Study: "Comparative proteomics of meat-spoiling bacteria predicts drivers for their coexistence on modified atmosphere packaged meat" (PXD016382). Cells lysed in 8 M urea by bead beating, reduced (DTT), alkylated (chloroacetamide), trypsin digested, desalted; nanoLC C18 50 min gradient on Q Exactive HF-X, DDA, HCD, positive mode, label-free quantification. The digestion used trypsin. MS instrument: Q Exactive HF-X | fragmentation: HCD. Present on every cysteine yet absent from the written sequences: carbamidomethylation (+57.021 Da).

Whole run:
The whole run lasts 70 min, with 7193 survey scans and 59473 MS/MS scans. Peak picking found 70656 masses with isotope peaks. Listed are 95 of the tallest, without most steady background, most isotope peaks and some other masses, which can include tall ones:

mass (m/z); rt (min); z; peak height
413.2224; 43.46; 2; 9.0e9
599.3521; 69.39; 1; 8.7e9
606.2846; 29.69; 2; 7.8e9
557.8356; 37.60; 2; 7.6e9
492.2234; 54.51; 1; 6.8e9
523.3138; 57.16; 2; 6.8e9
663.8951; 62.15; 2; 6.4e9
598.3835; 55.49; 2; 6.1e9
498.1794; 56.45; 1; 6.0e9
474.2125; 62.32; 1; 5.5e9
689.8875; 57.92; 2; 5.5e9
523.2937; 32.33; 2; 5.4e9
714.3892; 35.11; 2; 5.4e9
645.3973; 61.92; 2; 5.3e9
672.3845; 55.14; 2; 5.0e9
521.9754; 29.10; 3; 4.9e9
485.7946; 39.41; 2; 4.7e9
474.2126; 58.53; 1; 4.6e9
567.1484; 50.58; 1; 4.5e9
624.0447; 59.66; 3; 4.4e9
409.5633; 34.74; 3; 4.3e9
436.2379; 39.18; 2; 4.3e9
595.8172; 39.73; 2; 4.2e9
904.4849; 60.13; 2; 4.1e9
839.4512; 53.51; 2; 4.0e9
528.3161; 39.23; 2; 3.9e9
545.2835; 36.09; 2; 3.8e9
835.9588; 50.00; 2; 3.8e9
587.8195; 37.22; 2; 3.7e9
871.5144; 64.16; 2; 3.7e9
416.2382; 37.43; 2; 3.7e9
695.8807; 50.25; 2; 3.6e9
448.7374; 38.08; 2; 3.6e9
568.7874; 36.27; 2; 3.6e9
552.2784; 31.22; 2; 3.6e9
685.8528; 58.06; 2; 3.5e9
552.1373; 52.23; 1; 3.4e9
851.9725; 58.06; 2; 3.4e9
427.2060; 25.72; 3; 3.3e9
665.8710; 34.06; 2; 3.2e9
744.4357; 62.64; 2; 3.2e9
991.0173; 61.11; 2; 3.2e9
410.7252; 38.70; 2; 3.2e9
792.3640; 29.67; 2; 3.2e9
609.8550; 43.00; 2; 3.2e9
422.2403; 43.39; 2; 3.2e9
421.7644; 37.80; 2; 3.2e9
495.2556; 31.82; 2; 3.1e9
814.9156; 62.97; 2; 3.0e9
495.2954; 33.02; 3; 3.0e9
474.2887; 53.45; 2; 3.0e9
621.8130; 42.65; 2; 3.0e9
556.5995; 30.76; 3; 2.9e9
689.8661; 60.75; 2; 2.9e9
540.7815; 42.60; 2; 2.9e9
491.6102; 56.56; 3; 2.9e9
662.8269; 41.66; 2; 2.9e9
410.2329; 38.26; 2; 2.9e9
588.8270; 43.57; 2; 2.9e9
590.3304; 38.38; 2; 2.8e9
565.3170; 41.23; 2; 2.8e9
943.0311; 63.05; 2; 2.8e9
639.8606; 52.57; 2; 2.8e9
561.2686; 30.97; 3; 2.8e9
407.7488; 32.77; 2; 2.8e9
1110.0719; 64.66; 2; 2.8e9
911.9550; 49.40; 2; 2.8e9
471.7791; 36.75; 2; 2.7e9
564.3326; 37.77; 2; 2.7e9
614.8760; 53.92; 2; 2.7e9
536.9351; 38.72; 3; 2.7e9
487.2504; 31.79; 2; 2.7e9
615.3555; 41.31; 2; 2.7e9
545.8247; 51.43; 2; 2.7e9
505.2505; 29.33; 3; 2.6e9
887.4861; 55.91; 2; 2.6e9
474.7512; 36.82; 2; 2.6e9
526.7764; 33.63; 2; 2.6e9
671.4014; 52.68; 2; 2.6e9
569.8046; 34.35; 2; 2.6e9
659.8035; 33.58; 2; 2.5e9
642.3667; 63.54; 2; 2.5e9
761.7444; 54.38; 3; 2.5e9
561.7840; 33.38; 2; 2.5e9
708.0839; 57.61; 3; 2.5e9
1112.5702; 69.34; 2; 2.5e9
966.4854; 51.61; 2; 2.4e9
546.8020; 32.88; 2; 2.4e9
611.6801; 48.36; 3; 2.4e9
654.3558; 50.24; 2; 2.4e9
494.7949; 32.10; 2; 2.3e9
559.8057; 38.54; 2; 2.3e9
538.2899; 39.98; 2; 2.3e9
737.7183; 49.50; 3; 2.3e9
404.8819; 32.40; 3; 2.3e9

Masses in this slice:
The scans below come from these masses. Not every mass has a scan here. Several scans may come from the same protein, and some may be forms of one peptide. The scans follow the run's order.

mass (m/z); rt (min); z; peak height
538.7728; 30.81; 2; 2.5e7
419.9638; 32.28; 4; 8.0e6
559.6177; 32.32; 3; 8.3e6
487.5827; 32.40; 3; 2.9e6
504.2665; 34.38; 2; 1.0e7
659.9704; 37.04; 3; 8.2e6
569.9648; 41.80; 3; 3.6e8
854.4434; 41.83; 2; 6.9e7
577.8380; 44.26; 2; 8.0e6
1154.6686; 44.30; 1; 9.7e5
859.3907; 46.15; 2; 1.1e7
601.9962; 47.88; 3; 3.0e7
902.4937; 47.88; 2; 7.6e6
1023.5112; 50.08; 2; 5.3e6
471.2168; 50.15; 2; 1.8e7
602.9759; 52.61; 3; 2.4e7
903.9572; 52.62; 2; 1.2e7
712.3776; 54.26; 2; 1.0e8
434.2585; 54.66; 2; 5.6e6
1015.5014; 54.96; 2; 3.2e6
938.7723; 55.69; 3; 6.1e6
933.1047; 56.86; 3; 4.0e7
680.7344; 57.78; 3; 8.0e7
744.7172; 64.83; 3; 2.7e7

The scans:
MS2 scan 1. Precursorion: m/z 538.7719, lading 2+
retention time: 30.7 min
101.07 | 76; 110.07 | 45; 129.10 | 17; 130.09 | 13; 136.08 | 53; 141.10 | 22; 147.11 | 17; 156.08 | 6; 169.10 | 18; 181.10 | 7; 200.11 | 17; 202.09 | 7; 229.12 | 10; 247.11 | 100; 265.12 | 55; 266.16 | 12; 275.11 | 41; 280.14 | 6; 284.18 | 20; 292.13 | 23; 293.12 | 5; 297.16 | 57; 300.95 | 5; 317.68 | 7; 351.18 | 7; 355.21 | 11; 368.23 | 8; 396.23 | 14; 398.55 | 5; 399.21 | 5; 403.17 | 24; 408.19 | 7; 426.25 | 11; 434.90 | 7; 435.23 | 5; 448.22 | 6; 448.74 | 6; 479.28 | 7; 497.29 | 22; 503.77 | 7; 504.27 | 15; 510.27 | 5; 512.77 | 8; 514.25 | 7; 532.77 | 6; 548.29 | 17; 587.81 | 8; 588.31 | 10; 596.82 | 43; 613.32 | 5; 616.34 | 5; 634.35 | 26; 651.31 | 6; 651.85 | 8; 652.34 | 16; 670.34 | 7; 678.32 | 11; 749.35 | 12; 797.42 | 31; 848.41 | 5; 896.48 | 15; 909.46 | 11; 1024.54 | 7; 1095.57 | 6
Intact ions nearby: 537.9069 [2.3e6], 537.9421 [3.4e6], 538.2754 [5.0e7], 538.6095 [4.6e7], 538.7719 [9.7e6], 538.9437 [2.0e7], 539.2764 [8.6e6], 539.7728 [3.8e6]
Labelled peaks: 448.22 y4, 678.32 y6, 749.35 y7, 848.41 y8, 229.12 b2
Plausible peptides:
#1 LDVATEGTDR (probable)
Source protein: Aspartyl/glutamyl-tRNA(Asn/Gln) amidotransferase subunit C (gatC, A0A2R7ZYR5)
Looks chimeric with: EYQPAQVYHAAAHK, charge 3, m/z 538.28; its peaks: 147.11 y1, 284.18 y2, 293.12 b2, 355.21 y3, 426.25 y4, 497.29 y5, 634.35 y6, 797.42 y7, 896.48 y8, 1024.54 y9

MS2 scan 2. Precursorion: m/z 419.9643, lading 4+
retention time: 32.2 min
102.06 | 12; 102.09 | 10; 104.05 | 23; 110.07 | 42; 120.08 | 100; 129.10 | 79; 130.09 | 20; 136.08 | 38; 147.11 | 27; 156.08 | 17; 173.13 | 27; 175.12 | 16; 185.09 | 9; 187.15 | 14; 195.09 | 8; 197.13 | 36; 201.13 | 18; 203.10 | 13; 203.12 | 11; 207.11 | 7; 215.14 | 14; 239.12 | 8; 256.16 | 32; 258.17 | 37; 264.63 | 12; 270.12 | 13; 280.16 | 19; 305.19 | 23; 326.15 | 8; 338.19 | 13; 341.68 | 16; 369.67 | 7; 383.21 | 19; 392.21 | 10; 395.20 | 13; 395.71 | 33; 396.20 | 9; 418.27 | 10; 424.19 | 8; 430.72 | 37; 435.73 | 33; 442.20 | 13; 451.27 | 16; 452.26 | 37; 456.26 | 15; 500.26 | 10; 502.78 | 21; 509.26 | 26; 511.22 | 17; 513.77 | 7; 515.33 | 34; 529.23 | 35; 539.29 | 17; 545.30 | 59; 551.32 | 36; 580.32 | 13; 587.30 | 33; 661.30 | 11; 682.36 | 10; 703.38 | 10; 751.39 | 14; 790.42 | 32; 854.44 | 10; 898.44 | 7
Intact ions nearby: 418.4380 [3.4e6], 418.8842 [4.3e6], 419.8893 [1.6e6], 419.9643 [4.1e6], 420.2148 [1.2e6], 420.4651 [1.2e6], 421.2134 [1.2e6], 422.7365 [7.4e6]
Labelled peaks: 147.11 y1, 545.30 y5, 682.36 y6, 341.68 y6++, 392.21 y7++, 435.73 y8++, 509.26 y9++, 129.10 y1-H2O, 130.09 y1-NH3, 500.26 y9-H2O++, 442.20 b4-H2O, 529.23 b5-H2O, 395.20 b7-H2O++, 102.06 a1, 326.15 int STH, 110.07 Imm-H, 120.08 Imm-F
Plausible peptides:
#1 ESKDSLFSTHPATEK (probable)
Source protein: Protease HtpX homolog (htpX, A0A2R7ZVQ0)

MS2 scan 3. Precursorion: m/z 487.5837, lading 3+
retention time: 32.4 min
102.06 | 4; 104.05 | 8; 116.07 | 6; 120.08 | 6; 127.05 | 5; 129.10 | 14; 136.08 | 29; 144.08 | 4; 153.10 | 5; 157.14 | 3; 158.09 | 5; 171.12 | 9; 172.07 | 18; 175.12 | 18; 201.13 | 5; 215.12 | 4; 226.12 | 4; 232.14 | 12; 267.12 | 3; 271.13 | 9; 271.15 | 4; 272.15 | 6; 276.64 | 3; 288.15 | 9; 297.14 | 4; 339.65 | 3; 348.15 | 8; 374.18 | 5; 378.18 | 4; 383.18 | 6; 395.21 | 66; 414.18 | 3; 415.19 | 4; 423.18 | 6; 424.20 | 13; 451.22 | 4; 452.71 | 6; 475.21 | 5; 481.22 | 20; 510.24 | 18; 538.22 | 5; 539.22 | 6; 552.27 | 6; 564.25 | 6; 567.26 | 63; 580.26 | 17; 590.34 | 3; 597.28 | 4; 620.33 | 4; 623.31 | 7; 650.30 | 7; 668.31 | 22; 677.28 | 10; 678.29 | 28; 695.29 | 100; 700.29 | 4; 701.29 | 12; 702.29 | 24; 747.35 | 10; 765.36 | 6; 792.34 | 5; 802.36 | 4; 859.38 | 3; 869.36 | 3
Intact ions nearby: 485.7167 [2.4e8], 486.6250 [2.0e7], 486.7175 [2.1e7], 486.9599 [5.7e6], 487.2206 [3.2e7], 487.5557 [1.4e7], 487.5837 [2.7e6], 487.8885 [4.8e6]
Labelled peaks: 175.12 y1, 232.14 y2, 395.21 y3, 510.24 y4, 201.13 b2, 158.09 y1-NH3, 215.12 y2-NH3, 378.18 y3-NH3, 136.08 Imm-Y
Plausible peptides:
#1 VTYDKDTKDYGR (possible)
Source protein: Nucleoside hydrolase (KII88_04155, A0AB35FZA1, Leuconostoc gelidum), if the peptide is right

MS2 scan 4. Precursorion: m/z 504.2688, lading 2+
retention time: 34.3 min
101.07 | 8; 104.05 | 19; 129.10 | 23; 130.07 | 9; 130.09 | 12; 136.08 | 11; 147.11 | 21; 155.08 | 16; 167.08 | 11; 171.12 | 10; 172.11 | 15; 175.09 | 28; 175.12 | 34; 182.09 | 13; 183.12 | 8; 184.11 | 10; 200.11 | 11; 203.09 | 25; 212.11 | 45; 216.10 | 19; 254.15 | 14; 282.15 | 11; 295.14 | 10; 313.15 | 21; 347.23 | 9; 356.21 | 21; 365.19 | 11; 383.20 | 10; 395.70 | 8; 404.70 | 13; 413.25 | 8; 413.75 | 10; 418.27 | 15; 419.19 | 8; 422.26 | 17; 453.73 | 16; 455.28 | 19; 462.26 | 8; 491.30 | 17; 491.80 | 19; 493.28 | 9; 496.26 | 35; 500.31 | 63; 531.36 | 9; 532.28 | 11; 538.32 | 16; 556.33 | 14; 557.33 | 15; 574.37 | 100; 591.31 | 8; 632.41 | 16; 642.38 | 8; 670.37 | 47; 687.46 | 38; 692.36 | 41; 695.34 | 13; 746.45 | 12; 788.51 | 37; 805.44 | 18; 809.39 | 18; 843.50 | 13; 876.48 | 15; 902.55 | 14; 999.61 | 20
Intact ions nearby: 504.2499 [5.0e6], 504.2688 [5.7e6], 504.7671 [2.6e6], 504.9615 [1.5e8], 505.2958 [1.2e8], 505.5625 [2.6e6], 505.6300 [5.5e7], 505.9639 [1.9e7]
Labelled peaks: 147.11 y1, 462.26 y4, 591.31 y5, 692.36 y6, 805.44 y7, 876.48 y8, 203.09 b2, 129.10 y1-H2O, 130.09 y1-NH3, 175.09 a2, 104.05 Imm-M
Plausible peptides:
#1 MAITESEVK (probable)
Source protein: Aspartyl/glutamyl-tRNA(Asn/Gln) amidotransferase subunit C (gatC, A0A2R7ZYR5)
Looks chimeric with: RQAVTNPNTIASIK, charge 3, m/z 504.96; its peaks: 347.23 y3, 356.21 b3, 418.27 y4, 455.28 b4, 556.33 b5, 632.41 y6, 670.37 b6, 746.45 y7, 843.50 y8

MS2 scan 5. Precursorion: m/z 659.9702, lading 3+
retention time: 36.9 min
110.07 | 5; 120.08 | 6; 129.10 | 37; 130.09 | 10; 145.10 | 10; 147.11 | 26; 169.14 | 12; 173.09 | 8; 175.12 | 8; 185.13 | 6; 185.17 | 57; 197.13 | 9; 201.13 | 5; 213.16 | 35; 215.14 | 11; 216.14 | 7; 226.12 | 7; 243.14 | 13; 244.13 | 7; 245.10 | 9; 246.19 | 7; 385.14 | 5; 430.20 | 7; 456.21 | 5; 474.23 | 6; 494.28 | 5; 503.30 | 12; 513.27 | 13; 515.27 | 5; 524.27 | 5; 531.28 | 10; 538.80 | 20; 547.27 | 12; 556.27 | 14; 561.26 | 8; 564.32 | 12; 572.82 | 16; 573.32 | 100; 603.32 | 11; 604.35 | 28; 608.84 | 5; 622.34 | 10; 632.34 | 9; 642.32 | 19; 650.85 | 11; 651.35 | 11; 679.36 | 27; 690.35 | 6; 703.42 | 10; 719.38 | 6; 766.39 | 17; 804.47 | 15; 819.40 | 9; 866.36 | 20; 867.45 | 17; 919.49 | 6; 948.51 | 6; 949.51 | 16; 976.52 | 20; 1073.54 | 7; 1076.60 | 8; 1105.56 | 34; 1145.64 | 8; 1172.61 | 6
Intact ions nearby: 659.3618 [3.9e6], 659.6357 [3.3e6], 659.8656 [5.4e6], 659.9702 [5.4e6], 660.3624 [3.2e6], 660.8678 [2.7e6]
Labelled peaks: 175.12 y1, 494.28 y4, 622.34 y6, 679.36 y7, 766.39 y8, 867.45 y9, 556.27 y11++, 244.13 b2, 173.09 b3++, 866.36 b8, 524.27 y11-CH4SO++, 547.27 y11-H2O++, 226.12 b2-H2O, 216.14 a2, 120.08 Imm-F
Plausible peptides:
#1 DKTGDFSDPM(ox)TSGGATFAR isolated at M+1 (probable)
Source protein: Dipeptidase (CKN69_10985, A0A7Z8G4U7)

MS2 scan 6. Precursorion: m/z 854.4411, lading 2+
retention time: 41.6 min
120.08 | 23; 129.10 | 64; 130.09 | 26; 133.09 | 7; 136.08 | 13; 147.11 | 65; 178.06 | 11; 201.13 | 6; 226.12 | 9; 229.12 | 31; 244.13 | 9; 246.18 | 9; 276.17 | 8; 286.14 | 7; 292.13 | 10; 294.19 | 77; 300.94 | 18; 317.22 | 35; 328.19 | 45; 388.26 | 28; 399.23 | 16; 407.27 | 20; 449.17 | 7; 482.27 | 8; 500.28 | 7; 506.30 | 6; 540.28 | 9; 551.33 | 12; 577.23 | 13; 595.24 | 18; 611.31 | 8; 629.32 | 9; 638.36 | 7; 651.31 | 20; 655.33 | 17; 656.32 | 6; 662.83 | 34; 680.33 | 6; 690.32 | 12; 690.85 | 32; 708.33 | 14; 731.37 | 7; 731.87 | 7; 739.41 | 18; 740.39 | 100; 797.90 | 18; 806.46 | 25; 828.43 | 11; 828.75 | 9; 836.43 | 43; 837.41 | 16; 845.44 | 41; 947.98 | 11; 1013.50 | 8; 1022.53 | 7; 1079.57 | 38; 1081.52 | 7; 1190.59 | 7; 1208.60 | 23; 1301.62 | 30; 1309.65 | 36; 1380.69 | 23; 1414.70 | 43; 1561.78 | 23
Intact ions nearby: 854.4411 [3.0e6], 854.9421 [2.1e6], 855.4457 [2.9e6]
Against scan 1, the neutral mass is about 631.34 Da heavier. Shared peaks include scan 1's b2. Shifted by that mass: scan 1's y4 to 1079.57 (y9 here), y6 to 1309.65 (y11 here), y7 to 1380.69 (y12 here).
Labelled peaks: 147.11 y1, 294.19 y2, 407.27 y3, 806.46 y6, 1022.53 y8, 1079.57 y9, 540.28 y9++, 1208.60 y10, 1309.65 y11, 655.33 y11++, 1380.69 y12, 690.85 y12++, 740.39 y13++, 797.90 y14++, 229.12 b2, 328.19 b3, 399.23 b4, 500.28 b5, 629.32 b6, 1301.62 b12, 651.31 b12++, 1414.70 b13, 1561.78 b14, 129.10 y1-H2O, 130.09 y1-NH3, 276.17 y2-H2O, 1190.59 y10-H2O, 731.37 y13-H2O++, 731.87 y13-NH3++, 482.27 b5-H2O, 611.31 b6-H2O, 201.13 a2, 845.44 prec-H2O++, 286.14 int DVA, 120.08 Imm-F
Plausible peptides:
#1 LDVATEGTDRNELFK (confident)
Source protein: Aspartyl/glutamyl-tRNA(Asn/Gln) amidotransferase subunit C (gatC, A0A2R7ZYR5)

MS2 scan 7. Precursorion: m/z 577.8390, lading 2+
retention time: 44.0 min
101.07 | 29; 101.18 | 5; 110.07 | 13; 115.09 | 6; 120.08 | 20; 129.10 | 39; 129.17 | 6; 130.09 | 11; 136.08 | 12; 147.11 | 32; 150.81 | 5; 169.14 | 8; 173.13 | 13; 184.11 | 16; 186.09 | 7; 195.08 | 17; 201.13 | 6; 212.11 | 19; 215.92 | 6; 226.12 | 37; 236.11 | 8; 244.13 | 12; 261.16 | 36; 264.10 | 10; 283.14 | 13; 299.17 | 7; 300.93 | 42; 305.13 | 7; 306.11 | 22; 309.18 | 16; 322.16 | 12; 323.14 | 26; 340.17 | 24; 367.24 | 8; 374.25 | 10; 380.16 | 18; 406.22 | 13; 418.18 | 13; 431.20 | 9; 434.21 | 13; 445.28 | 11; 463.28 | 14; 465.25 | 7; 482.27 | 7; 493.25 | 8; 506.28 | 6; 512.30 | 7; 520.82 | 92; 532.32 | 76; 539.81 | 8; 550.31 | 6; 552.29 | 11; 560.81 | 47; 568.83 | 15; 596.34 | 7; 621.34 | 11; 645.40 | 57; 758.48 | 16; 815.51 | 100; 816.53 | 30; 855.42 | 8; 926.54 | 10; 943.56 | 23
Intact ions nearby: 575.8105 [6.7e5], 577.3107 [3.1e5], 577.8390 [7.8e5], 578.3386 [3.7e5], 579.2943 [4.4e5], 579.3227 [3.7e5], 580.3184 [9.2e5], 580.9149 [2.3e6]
Labelled peaks: 147.11 y1, 261.16 y2, 374.25 y3, 445.28 y4, 532.32 y5, 645.40 y6, 758.48 y7, 815.51 y8, 943.56 y9, 520.82 y10++, 212.11 b2, 340.17 b3, 129.10 y1-H2O, 130.09 y1-NH3, 244.13 y2-NH3, 926.54 y9-NH3, 463.28 y9-H2O++, 512.30 y10-NH3++, 195.08 b2-NH3, 322.16 b3-H2O, 323.14 b3-NH3, 380.16 b4-NH3, 493.25 b5-NH3, 184.11 a2, 568.83 prec-H2O++, 173.13 int IS-CO, 186.09 int QG, 201.13 int IS, 226.12 int PQ, 283.14 int PQG, 299.17 int QGL, 101.07 Imm-Q
Plausible peptides:
#1 NPQGLISALNK (confident)
Source protein: Protease HtpX homolog (htpX, A0A2R7ZVQ0)

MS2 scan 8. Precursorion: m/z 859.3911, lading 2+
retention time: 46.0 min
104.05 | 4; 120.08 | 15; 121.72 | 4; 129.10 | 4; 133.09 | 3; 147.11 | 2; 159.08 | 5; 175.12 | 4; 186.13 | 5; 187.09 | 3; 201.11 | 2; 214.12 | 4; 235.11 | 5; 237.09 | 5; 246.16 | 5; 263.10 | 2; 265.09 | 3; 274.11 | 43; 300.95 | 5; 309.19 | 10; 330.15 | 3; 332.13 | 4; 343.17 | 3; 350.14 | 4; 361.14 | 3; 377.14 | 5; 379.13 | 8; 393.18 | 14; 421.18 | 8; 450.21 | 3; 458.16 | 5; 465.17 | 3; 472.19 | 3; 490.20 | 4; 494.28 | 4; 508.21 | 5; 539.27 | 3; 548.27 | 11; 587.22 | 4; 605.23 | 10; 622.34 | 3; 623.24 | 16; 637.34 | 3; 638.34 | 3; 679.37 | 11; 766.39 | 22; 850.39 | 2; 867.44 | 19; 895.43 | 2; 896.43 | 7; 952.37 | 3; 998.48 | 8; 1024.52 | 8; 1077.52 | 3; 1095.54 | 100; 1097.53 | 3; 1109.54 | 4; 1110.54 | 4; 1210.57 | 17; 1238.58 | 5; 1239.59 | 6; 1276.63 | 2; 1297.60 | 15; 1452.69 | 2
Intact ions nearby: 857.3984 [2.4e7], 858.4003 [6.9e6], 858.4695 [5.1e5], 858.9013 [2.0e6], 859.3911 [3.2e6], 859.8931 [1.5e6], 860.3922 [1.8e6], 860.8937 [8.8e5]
Labelled peaks: 175.12 y1, 246.16 y2, 494.28 y4, 622.34 y6, 679.37 y7, 766.39 y8, 867.44 y9, 998.48 y10, 1095.54 y11, 548.27 y11++, 1210.57 y12, 1297.60 y13, 159.08 b2, 274.11 b3, 421.18 b4, 508.21 b5, 623.24 b6, 539.27 y11-H2O++, 490.20 b5-H2O, 605.23 b6-H2O, 393.18 a4, 850.39 prec-H2O++, 235.11 int FS, 263.10 int DF, 330.15 int PMT, 332.13 int DFS-H2O, 350.14 int DFS, 465.17 int DFSD, 104.05 Imm-M, 120.08 Imm-F
Plausible peptides:
#1 TGDFSDPMTSGGATFAR (confident)
Source protein: Dipeptidase (CKN69_10985, A0A7Z8G4U7)

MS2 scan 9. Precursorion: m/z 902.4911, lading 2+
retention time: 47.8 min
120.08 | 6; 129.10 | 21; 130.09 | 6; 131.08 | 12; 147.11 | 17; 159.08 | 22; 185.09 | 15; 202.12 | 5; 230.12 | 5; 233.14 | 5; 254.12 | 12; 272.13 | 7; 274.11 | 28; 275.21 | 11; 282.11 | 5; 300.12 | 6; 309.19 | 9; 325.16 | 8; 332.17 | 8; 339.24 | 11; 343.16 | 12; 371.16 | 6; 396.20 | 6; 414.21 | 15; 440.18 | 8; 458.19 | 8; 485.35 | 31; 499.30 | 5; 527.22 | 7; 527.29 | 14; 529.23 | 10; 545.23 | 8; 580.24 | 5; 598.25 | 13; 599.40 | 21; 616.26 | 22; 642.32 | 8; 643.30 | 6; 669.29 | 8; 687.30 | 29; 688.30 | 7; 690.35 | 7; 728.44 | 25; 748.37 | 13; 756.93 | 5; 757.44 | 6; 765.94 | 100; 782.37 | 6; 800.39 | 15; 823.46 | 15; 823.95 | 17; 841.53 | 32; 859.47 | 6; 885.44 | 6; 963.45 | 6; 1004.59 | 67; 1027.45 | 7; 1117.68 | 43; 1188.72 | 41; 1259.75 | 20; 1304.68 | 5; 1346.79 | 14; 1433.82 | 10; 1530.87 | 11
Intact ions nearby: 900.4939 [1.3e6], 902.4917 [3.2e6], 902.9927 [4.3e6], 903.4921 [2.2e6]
Labelled peaks: 147.11 y1, 275.21 y2, 485.35 y4, 599.40 y5, 728.44 y6, 841.53 y7, 1004.59 y8, 1117.68 y9, 1188.72 y10, 1259.75 y11, 1346.79 y12, 1433.82 y13, 1530.87 y14, 765.94 y14++, 823.46 y15++, 159.08 b2, 274.11 b3, 371.16 b4, 458.19 b5, 545.23 b6, 616.26 b7, 687.30 b8, 800.39 b9, 963.45 b10, 129.10 y1-H2O, 130.09 y1-NH3, 756.93 y14-H2O++, 440.18 b5-H2O, 527.22 b6-H2O, 598.25 b7-H2O, 669.29 b8-H2O, 782.37 b9-H2O, 131.08 a2, 343.16 a4, 185.09 int PS, 230.12 int SAA, 254.12 int PSS-H2O, 272.13 int PSS, 282.11 int DPS-H2O, 300.12 int DPS, 339.24 int PLK, 414.21 int PSSAA, 527.29 int PSSAAL, 757.44 y14-H2O++ isotope, 823.95 y15++ isotope
Plausible peptides:
#1 SADPSSAALYIENPLKK (confident)
Source protein: Protease HtpX homolog (htpX, A0A2R7ZVQ0)

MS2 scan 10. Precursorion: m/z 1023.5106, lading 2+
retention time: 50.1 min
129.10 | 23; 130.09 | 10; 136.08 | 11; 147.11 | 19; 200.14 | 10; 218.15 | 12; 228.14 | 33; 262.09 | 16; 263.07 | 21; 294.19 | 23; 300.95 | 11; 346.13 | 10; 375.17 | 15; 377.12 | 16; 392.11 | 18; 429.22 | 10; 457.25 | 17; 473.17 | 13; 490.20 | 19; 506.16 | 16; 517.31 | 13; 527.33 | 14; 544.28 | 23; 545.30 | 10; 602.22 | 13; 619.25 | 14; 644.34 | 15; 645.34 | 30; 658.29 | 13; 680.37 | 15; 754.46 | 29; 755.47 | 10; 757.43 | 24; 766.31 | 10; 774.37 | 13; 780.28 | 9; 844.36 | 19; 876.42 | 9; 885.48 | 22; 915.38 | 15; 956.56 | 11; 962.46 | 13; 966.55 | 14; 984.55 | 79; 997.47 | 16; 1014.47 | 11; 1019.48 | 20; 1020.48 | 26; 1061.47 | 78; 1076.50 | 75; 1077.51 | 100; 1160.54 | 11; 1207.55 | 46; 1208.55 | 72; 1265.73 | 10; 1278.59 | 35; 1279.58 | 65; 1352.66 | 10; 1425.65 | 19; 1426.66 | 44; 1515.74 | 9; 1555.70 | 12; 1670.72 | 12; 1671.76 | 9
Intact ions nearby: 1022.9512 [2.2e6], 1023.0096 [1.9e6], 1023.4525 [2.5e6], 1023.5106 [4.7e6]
Labelled peaks: 780.28 y8, 1061.47 y11, 1160.54 y12, 644.34 b6, 757.43 b7, 885.48 b8, 984.55 b9, 1265.73 b12, 997.47 y11-CH4SO, 966.55 b9-H2O, 956.56 a9, 645.34 b6 isotope
Plausible peptides:
#1 TEKDGLIQVPAIM(ox)DNGEAGA isolated at M+1 (possible)
Source protein: Aspartyl/glutamyl-tRNA(Asn/Gln) amidotransferase subunit C (gatC, A0A2R7ZYR5), if the peptide is right

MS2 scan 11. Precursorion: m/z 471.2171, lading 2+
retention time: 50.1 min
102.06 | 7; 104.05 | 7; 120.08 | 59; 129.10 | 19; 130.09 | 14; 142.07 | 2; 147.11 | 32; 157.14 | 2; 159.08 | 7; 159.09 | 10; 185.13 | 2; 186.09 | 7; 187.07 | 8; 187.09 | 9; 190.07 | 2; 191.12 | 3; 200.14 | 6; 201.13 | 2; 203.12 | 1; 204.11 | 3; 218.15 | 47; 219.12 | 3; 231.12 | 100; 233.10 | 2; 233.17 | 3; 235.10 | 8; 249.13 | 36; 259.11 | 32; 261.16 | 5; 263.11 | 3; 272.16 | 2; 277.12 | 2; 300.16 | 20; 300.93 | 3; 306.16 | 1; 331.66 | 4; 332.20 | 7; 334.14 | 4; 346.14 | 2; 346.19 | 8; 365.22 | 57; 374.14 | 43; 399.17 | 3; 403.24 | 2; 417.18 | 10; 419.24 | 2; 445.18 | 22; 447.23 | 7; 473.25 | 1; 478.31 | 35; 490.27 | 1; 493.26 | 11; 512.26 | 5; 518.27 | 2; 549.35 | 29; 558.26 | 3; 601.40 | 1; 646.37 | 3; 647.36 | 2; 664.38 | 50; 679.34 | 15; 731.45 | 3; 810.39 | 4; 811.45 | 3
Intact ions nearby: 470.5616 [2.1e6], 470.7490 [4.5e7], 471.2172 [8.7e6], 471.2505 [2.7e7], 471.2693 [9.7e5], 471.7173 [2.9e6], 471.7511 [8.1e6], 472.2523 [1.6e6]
Labelled peaks: 346.19 y4, 493.26 y5, 679.34 y6, 810.39 y7, 331.66 y6-NH3++, 235.10 a2, 104.05 Imm-M, 120.08 Imm-F, 159.09 Imm-W
Plausible peptides:
#1 MMWFGGGR (probable)
Source protein: Protease HtpX homolog (htpX, A0A2R7ZVQ0)

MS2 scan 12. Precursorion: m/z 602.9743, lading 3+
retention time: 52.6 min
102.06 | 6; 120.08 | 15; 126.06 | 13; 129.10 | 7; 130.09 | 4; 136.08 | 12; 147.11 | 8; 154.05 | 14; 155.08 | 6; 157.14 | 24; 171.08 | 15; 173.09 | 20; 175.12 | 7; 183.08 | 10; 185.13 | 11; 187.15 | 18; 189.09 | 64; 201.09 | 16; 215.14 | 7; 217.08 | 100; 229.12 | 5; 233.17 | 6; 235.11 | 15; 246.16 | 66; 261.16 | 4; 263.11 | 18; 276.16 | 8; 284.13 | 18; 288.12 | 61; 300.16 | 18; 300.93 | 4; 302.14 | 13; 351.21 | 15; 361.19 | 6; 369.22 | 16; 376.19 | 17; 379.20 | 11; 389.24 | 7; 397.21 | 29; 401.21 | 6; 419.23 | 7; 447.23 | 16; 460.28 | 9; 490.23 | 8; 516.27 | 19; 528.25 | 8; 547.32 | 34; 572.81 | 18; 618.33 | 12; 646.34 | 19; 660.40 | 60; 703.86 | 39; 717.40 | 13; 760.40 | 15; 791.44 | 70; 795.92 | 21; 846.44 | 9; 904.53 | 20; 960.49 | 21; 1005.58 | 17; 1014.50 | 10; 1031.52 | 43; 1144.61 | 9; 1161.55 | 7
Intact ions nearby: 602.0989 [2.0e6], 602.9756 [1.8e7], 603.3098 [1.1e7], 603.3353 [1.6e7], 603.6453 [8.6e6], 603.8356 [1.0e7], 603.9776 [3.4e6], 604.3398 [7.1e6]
Labelled peaks: 175.12 y1, 246.16 y2, 361.19 y3, 490.23 y4, 618.33 y5, 717.40 y6, 846.44 y7, 960.49 y8, 1031.52 y9, 516.27 y9++, 1144.61 y10, 572.81 y10++, 646.34 y11++, 703.86 y12++, 760.40 y13++, 795.92 y14++, 217.08 b2, 288.12 b3, 401.21 b4, 1014.50 y9-NH3, 189.09 a2, 157.14 int AI-CO, 185.13 int AI, 229.12 int ID, 233.17 int FI-CO, 235.11 int DF-CO, 261.16 int FI, 263.11 int DF, 300.16 int AID, 376.19 int IDF, 447.23 int AIDF, 102.06 Imm-E, 120.08 Imm-F
Plausible peptides:
#1 SEAIDFIANEVKEDAR (confident)
Source protein: Dipeptidase (CKN69_10985, A0A7Z8G4U7)
Looks chimeric with: EATLMLSALEK, charge 2, m/z 603.34; its peaks: 147.11 y1, 201.09 b2, 276.16 y2, 302.14 b3, 389.24 y3, 460.28 y4, 547.32 y5, 660.40 y6, 791.44 y7, 904.53 y8, 1005.58 y9

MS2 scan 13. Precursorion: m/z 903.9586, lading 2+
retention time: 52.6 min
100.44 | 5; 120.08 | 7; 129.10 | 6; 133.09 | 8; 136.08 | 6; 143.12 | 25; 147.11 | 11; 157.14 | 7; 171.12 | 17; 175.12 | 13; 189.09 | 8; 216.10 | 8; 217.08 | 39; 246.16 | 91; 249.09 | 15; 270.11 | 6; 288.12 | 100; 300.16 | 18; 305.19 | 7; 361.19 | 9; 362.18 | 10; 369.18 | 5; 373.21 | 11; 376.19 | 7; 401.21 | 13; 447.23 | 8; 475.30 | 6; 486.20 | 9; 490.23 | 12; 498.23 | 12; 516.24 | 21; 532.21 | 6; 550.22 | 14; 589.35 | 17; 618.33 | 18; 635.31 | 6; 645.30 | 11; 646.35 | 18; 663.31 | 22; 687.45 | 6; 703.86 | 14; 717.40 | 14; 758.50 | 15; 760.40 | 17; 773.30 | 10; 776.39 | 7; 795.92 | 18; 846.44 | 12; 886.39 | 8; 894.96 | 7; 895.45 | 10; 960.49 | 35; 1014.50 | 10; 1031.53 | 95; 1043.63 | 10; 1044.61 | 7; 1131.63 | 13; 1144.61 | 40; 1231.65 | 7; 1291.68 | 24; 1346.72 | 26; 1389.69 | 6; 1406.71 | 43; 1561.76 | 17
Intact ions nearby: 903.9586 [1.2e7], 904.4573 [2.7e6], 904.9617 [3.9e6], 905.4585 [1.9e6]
The same neutral mass as scan 12, in a different charge state and at about the same time. Recurring here: scan 12's y7, y8, y9, y10, y11++, y12++, y13++ and y14++.
Labelled peaks: 175.12 y1, 246.16 y2, 361.19 y3, 490.23 y4, 618.33 y5, 717.40 y6, 846.44 y7, 960.49 y8, 1031.53 y9, 1144.61 y10, 1291.68 y11, 646.35 y11++, 1406.71 y12, 703.86 y12++, 760.40 y13++, 795.92 y14++, 217.08 b2, 288.12 b3, 401.21 b4, 516.24 b5, 663.31 b6, 776.39 b7, 1561.76 b14, 1014.50 y9-NH3, 1389.69 y12-NH3, 270.11 b3-H2O, 498.23 b5-H2O, 645.30 b6-H2O, 189.09 a2, 373.21 a4, 635.31 a6, 894.96 prec-H2O++, 895.45 prec-NH3++, 300.16 int AID, 376.19 int IDF, 447.23 int AIDF, 120.08 Imm-F
Plausible peptides:
#1 SEAIDFIANEVKEDAR (confident)
Source protein: Dipeptidase (CKN69_10985, A0A7Z8G4U7)

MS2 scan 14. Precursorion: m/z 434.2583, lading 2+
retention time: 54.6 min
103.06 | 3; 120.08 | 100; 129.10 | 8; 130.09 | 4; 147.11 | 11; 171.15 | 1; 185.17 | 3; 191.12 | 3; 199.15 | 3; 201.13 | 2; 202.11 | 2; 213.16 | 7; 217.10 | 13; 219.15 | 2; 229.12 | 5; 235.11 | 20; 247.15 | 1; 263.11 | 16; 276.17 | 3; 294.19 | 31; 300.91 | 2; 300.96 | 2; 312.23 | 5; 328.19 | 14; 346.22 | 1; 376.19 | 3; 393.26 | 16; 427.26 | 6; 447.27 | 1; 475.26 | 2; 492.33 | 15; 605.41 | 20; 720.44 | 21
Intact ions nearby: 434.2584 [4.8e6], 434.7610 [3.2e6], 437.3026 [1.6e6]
Labelled peaks: 147.11 y1, 294.19 y2, 393.26 y3, 492.33 y4, 605.41 y5, 720.44 y6, 263.11 b2, 376.19 b3, 475.26 b4, 129.10 y1-H2O, 130.09 y1-NH3, 276.17 y2-H2O, 235.11 a2, 447.27 a4, 171.15 int VV-CO, 185.17 int IV-CO, 199.15 int VV, 201.13 int DI-CO, 213.16 int IV, 219.15 int VF-CO, 229.12 int DI, 247.15 int VF, 312.23 int IVV, 328.19 int DIV, 346.22 int VVF, 427.26 int DIVV, 120.08 Imm-F
Plausible peptides:
#1 FDIVVFK (confident)
Source protein: Signal peptidase I (lepB, A0A2R8A0Y9)

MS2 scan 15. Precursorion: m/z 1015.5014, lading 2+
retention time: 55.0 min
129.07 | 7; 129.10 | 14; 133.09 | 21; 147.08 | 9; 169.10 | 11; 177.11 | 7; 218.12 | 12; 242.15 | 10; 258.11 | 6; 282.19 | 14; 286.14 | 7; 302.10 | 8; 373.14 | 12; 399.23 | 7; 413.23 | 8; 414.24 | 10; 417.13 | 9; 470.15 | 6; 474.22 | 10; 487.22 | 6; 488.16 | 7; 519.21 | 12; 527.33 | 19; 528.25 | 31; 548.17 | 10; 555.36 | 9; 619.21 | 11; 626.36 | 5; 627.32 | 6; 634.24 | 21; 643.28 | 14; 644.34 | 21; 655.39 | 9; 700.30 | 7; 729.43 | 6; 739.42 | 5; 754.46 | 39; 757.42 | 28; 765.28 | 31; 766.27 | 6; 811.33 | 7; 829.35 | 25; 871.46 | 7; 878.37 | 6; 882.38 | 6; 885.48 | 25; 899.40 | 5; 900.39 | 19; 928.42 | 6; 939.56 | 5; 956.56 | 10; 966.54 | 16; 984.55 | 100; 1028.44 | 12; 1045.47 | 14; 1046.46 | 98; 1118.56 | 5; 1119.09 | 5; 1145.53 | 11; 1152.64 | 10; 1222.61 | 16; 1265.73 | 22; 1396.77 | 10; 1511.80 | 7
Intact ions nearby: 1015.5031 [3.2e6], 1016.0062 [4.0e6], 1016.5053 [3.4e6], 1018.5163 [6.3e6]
Labelled peaks: 147.08 y2, 218.12 y3, 519.21 y6, 634.24 y7, 765.28 y8, 878.37 y9, 1046.46 y11, 1145.53 y12, 474.22 b4, 644.34 b6, 757.42 b7, 885.48 b8, 984.55 b9, 1152.64 b11, 1265.73 b12, 1396.77 b13, 1511.80 b14, 129.07 y2-H2O, 1028.44 y11-H2O, 966.54 b9-H2O, 729.43 a7, 169.10 int PA, 242.15 int IQ, 258.11 int GEA, 282.19 int PAI, 286.14 int DGL, 302.10 int N(deam)GE, 373.14 int N(deam)GEA, 399.23 int DGLI, 413.23 int PAIM, 414.24 int KDGL, 417.13 int DN(deam)GE, 528.25 int PAIMD, 643.28 int PAIMDN(deam)
Plausible peptides:
#1 TEKDGLIQVPAIMDN(deam)GEAGA (probable)
Source protein: Aspartyl/glutamyl-tRNA(Asn/Gln) amidotransferase subunit C (gatC, A0A2R7ZYR5)

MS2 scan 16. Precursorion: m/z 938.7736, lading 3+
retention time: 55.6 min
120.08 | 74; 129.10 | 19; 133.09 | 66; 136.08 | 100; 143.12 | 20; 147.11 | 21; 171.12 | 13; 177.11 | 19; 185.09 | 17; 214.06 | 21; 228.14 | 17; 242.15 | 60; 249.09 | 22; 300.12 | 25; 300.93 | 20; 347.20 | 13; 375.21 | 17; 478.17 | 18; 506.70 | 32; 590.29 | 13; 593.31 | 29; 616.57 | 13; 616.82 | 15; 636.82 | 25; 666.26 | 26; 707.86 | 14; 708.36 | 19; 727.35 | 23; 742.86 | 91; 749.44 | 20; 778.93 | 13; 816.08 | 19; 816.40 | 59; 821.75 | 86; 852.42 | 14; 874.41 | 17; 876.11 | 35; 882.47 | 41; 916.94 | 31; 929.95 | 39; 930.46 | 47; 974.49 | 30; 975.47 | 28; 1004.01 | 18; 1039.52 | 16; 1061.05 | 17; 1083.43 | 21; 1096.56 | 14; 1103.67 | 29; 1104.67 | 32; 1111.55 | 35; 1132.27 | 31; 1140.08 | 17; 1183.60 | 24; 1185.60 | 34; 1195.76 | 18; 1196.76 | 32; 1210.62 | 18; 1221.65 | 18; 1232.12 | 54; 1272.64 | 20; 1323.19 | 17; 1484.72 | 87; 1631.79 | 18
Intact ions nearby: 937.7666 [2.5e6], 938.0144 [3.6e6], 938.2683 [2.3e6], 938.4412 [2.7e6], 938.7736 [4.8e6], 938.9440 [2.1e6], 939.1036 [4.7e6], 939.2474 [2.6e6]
Labelled peaks: 147.11 y1, 590.29 y5, 727.35 y6, 975.47 y8, 1185.60 y10, 593.31 y10++, 1272.64 y11, 636.82 y11++, 1484.72 y13, 742.86 y13++, 1631.79 y14, 816.40 y14++, 249.09 b2, 478.17 b4, 1083.43 b10, 129.10 y1-H2O, 185.09 b2-CH4SO, 300.12 b3-CH4SO, 228.14 int GAV, 375.21 int VAFG, 120.08 Imm-F
Plausible peptides:
#1 TM(ox)DNCVAFGAVFPDSPITFHEANEK isolated at M+1 (confident)
Source protein: Dipeptidase (CKN69_10985, A0A7Z8G4U7)

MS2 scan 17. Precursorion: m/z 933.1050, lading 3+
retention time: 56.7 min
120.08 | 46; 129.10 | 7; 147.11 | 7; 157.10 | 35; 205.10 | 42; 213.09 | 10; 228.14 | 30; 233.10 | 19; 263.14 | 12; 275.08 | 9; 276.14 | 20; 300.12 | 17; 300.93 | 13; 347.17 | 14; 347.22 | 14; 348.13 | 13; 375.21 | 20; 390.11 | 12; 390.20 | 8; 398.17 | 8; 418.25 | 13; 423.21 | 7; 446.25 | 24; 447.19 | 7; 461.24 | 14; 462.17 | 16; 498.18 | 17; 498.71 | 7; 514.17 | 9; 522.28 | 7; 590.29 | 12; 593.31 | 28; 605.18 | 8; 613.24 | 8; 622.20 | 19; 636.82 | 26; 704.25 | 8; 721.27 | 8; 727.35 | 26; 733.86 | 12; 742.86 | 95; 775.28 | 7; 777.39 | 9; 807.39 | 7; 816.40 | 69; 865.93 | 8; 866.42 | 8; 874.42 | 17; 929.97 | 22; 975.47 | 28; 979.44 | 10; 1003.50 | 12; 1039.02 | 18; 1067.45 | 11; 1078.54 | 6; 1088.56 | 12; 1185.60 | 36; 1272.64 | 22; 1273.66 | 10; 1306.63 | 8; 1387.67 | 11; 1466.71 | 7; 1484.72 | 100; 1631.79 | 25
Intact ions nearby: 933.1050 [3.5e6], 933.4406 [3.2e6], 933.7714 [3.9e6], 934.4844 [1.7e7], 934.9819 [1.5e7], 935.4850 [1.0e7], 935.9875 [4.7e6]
Labelled peaks: 147.11 y1, 390.20 y3, 461.24 y4, 590.29 y5, 727.35 y6, 874.42 y7, 975.47 y8, 1185.60 y10, 593.31 y10++, 1272.64 y11, 636.82 y11++, 1387.67 y12, 1484.72 y13, 742.86 y13++, 1631.79 y14, 816.40 y14++, 865.93 y15++, 929.97 y17++, 1003.50 y18++, 1039.02 y19++, 1088.56 y20++, 233.10 b2, 348.13 b3, 462.17 b4, 622.20 b5, 721.27 b6, 1067.45 b10, 129.10 y1-H2O, 1466.71 y13-H2O, 733.86 y13-H2O++, 807.39 y14-H2O++, 605.18 b5-NH3, 704.25 b6-NH3, 775.28 b7-NH3, 205.10 a2, 213.09 int PD, 228.14 int GAV, 275.08 int NC, 276.14 int AFG, 300.12 int PDS, 375.21 int VAFG, 390.11 int DNC, 120.08 Imm-F
Plausible peptides:
#1 TMDNCVAFGAVFPDSPITFHEANEK (confident)
Source protein: Dipeptidase (CKN69_10985, A0A7Z8G4U7)

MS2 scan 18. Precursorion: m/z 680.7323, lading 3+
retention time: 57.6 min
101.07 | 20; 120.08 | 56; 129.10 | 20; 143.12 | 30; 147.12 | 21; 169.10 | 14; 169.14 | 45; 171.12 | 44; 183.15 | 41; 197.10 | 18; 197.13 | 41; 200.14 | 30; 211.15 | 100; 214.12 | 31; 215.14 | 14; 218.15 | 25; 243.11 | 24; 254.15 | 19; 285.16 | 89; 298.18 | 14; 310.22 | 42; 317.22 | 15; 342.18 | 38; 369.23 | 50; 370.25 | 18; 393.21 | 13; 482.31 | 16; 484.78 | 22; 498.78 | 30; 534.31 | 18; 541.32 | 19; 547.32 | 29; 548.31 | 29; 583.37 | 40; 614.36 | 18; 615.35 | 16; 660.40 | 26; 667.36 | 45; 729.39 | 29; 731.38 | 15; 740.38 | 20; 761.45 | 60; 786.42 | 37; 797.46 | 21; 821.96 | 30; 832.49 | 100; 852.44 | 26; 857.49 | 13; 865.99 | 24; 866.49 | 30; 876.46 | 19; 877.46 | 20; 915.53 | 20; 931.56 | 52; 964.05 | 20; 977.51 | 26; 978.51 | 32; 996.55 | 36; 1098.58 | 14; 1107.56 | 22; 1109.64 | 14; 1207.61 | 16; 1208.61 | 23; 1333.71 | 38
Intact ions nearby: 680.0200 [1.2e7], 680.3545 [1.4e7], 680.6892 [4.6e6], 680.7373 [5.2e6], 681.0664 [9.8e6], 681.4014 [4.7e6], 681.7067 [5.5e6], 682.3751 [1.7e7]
Labelled peaks: 147.12 y1, 218.15 y2, 317.22 y3, 547.32 y5, 660.40 y6, 761.45 y7, 832.49 y8, 931.56 y9, 865.99 y16++, 915.53 y17++, 964.05 y18++, 211.15 b2, 310.22 b3, 996.55 b9, 498.78 b9++, 1109.64 b10, 129.10 y1-H2O, 200.14 y2-H2O, 183.15 a2, 298.18 int PVT, 866.49 y16++ isotope
Plausible peptides:
#1 IPVTVNKDEIVATLTEVAK (confident)
Source protein: Dipeptidase (CKN69_10985, A0A7Z8G4U7)
Looks chimeric with: LGFGVTHSEGLFDVTIPPR, charge 3, m/z 681.37; its peaks: 171.12 b2, 369.23 y3, 482.31 y4, 583.37 y5, 797.46 y7, 1098.58 b11

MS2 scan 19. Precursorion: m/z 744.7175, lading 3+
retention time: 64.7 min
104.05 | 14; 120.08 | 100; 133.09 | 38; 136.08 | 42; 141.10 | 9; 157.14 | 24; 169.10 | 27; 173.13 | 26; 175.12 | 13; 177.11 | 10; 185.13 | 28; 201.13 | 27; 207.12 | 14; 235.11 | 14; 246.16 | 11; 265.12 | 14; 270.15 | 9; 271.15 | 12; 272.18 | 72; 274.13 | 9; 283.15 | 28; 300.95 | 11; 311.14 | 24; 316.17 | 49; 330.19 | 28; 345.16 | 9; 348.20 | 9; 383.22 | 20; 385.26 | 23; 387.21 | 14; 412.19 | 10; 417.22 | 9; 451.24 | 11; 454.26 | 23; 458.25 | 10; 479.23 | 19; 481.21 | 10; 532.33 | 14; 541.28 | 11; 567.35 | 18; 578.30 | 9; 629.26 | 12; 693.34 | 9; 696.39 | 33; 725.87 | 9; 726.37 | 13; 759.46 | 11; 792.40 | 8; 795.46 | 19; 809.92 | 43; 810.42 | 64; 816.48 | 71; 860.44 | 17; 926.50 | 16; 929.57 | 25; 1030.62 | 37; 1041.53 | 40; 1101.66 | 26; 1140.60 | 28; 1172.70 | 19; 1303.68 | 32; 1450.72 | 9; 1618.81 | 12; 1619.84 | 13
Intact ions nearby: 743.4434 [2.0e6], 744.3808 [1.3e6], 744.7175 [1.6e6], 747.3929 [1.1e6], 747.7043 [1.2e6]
Labelled peaks: none
Plausible peptides: none found

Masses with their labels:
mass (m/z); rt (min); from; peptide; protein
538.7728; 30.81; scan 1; LDVATEGTDR; gatC
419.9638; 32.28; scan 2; ESKDSLFSTHPATEK; htpX
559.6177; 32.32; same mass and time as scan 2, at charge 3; ESKDSLFSTHPATEK; htpX
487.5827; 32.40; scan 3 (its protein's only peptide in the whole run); VTYDKDTKDYGR (only a guess); Nucleoside hydrolase (A0AB35FZA1), if the peptide is right (rests on one peptide)
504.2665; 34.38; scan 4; MAITESEVK; gatC
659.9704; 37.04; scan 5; DKTGDFSDPM(ox)TSGGATFAR isolated at M+1; Dipeptidase (A0A7Z8G4U7)
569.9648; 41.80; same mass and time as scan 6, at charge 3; LDVATEGTDRNELFK; gatC
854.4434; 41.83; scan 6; LDVATEGTDRNELFK; gatC
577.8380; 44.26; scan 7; NPQGLISALNK; htpX
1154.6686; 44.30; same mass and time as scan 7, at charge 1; NPQGLISALNK; htpX
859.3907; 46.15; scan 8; TGDFSDPMTSGGATFAR; Dipeptidase (A0A7Z8G4U7)
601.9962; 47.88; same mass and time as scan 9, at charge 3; SADPSSAALYIENPLKK; htpX
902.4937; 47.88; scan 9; SADPSSAALYIENPLKK; htpX
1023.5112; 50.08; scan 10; TEKDGLIQVPAIM(ox)DNGEAGA isolated at M+1 (uncertain); gatC, if the peptide is right
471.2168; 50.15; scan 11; MMWFGGGR; htpX
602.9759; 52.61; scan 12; SEAIDFIANEVKEDAR; Dipeptidase (A0A7Z8G4U7)
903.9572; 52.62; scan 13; SEAIDFIANEVKEDAR; Dipeptidase (A0A7Z8G4U7)
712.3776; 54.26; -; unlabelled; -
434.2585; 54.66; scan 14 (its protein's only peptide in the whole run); FDIVVFK; lepB (rests on one peptide)
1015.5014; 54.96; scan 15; TEKDGLIQVPAIMDN(deam)GEAGA; gatC
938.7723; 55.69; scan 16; TM(ox)DNCVAFGAVFPDSPITFHEANEK isolated at M+1; Dipeptidase (A0A7Z8G4U7)
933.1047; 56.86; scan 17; TMDNCVAFGAVFPDSPITFHEANEK; Dipeptidase (A0A7Z8G4U7)
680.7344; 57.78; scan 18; IPVTVNKDEIVATLTEVAK; Dipeptidase (A0A7Z8G4U7)
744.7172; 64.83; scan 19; unlabelled; -

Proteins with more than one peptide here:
- Scans 1, 4, 6 and 15: 4 peptides of Aspartyl/glutamyl-tRNA(Asn/Gln) amidotransferase subunit C (gatC, A0A2R7ZYR5). These scans cover residues 1-9, 64-78 and 82-101 of its 101 residues. Scan 10 may belong here too.
- Scans 2, 7, 9 and 11: 4 peptides of Protease HtpX homolog (htpX, A0A2R7ZVQ0). These scans cover residues 177-184, 239-249 and 258-289 of its 297 residues.
- Scans 5, 8, 12, 13, 16, 17 and 18: 5 peptides of Dipeptidase (CKN69_10985, A0A7Z8G4U7). These scans cover residues 275-290, 328-346 and 379-422 of its 445 residues.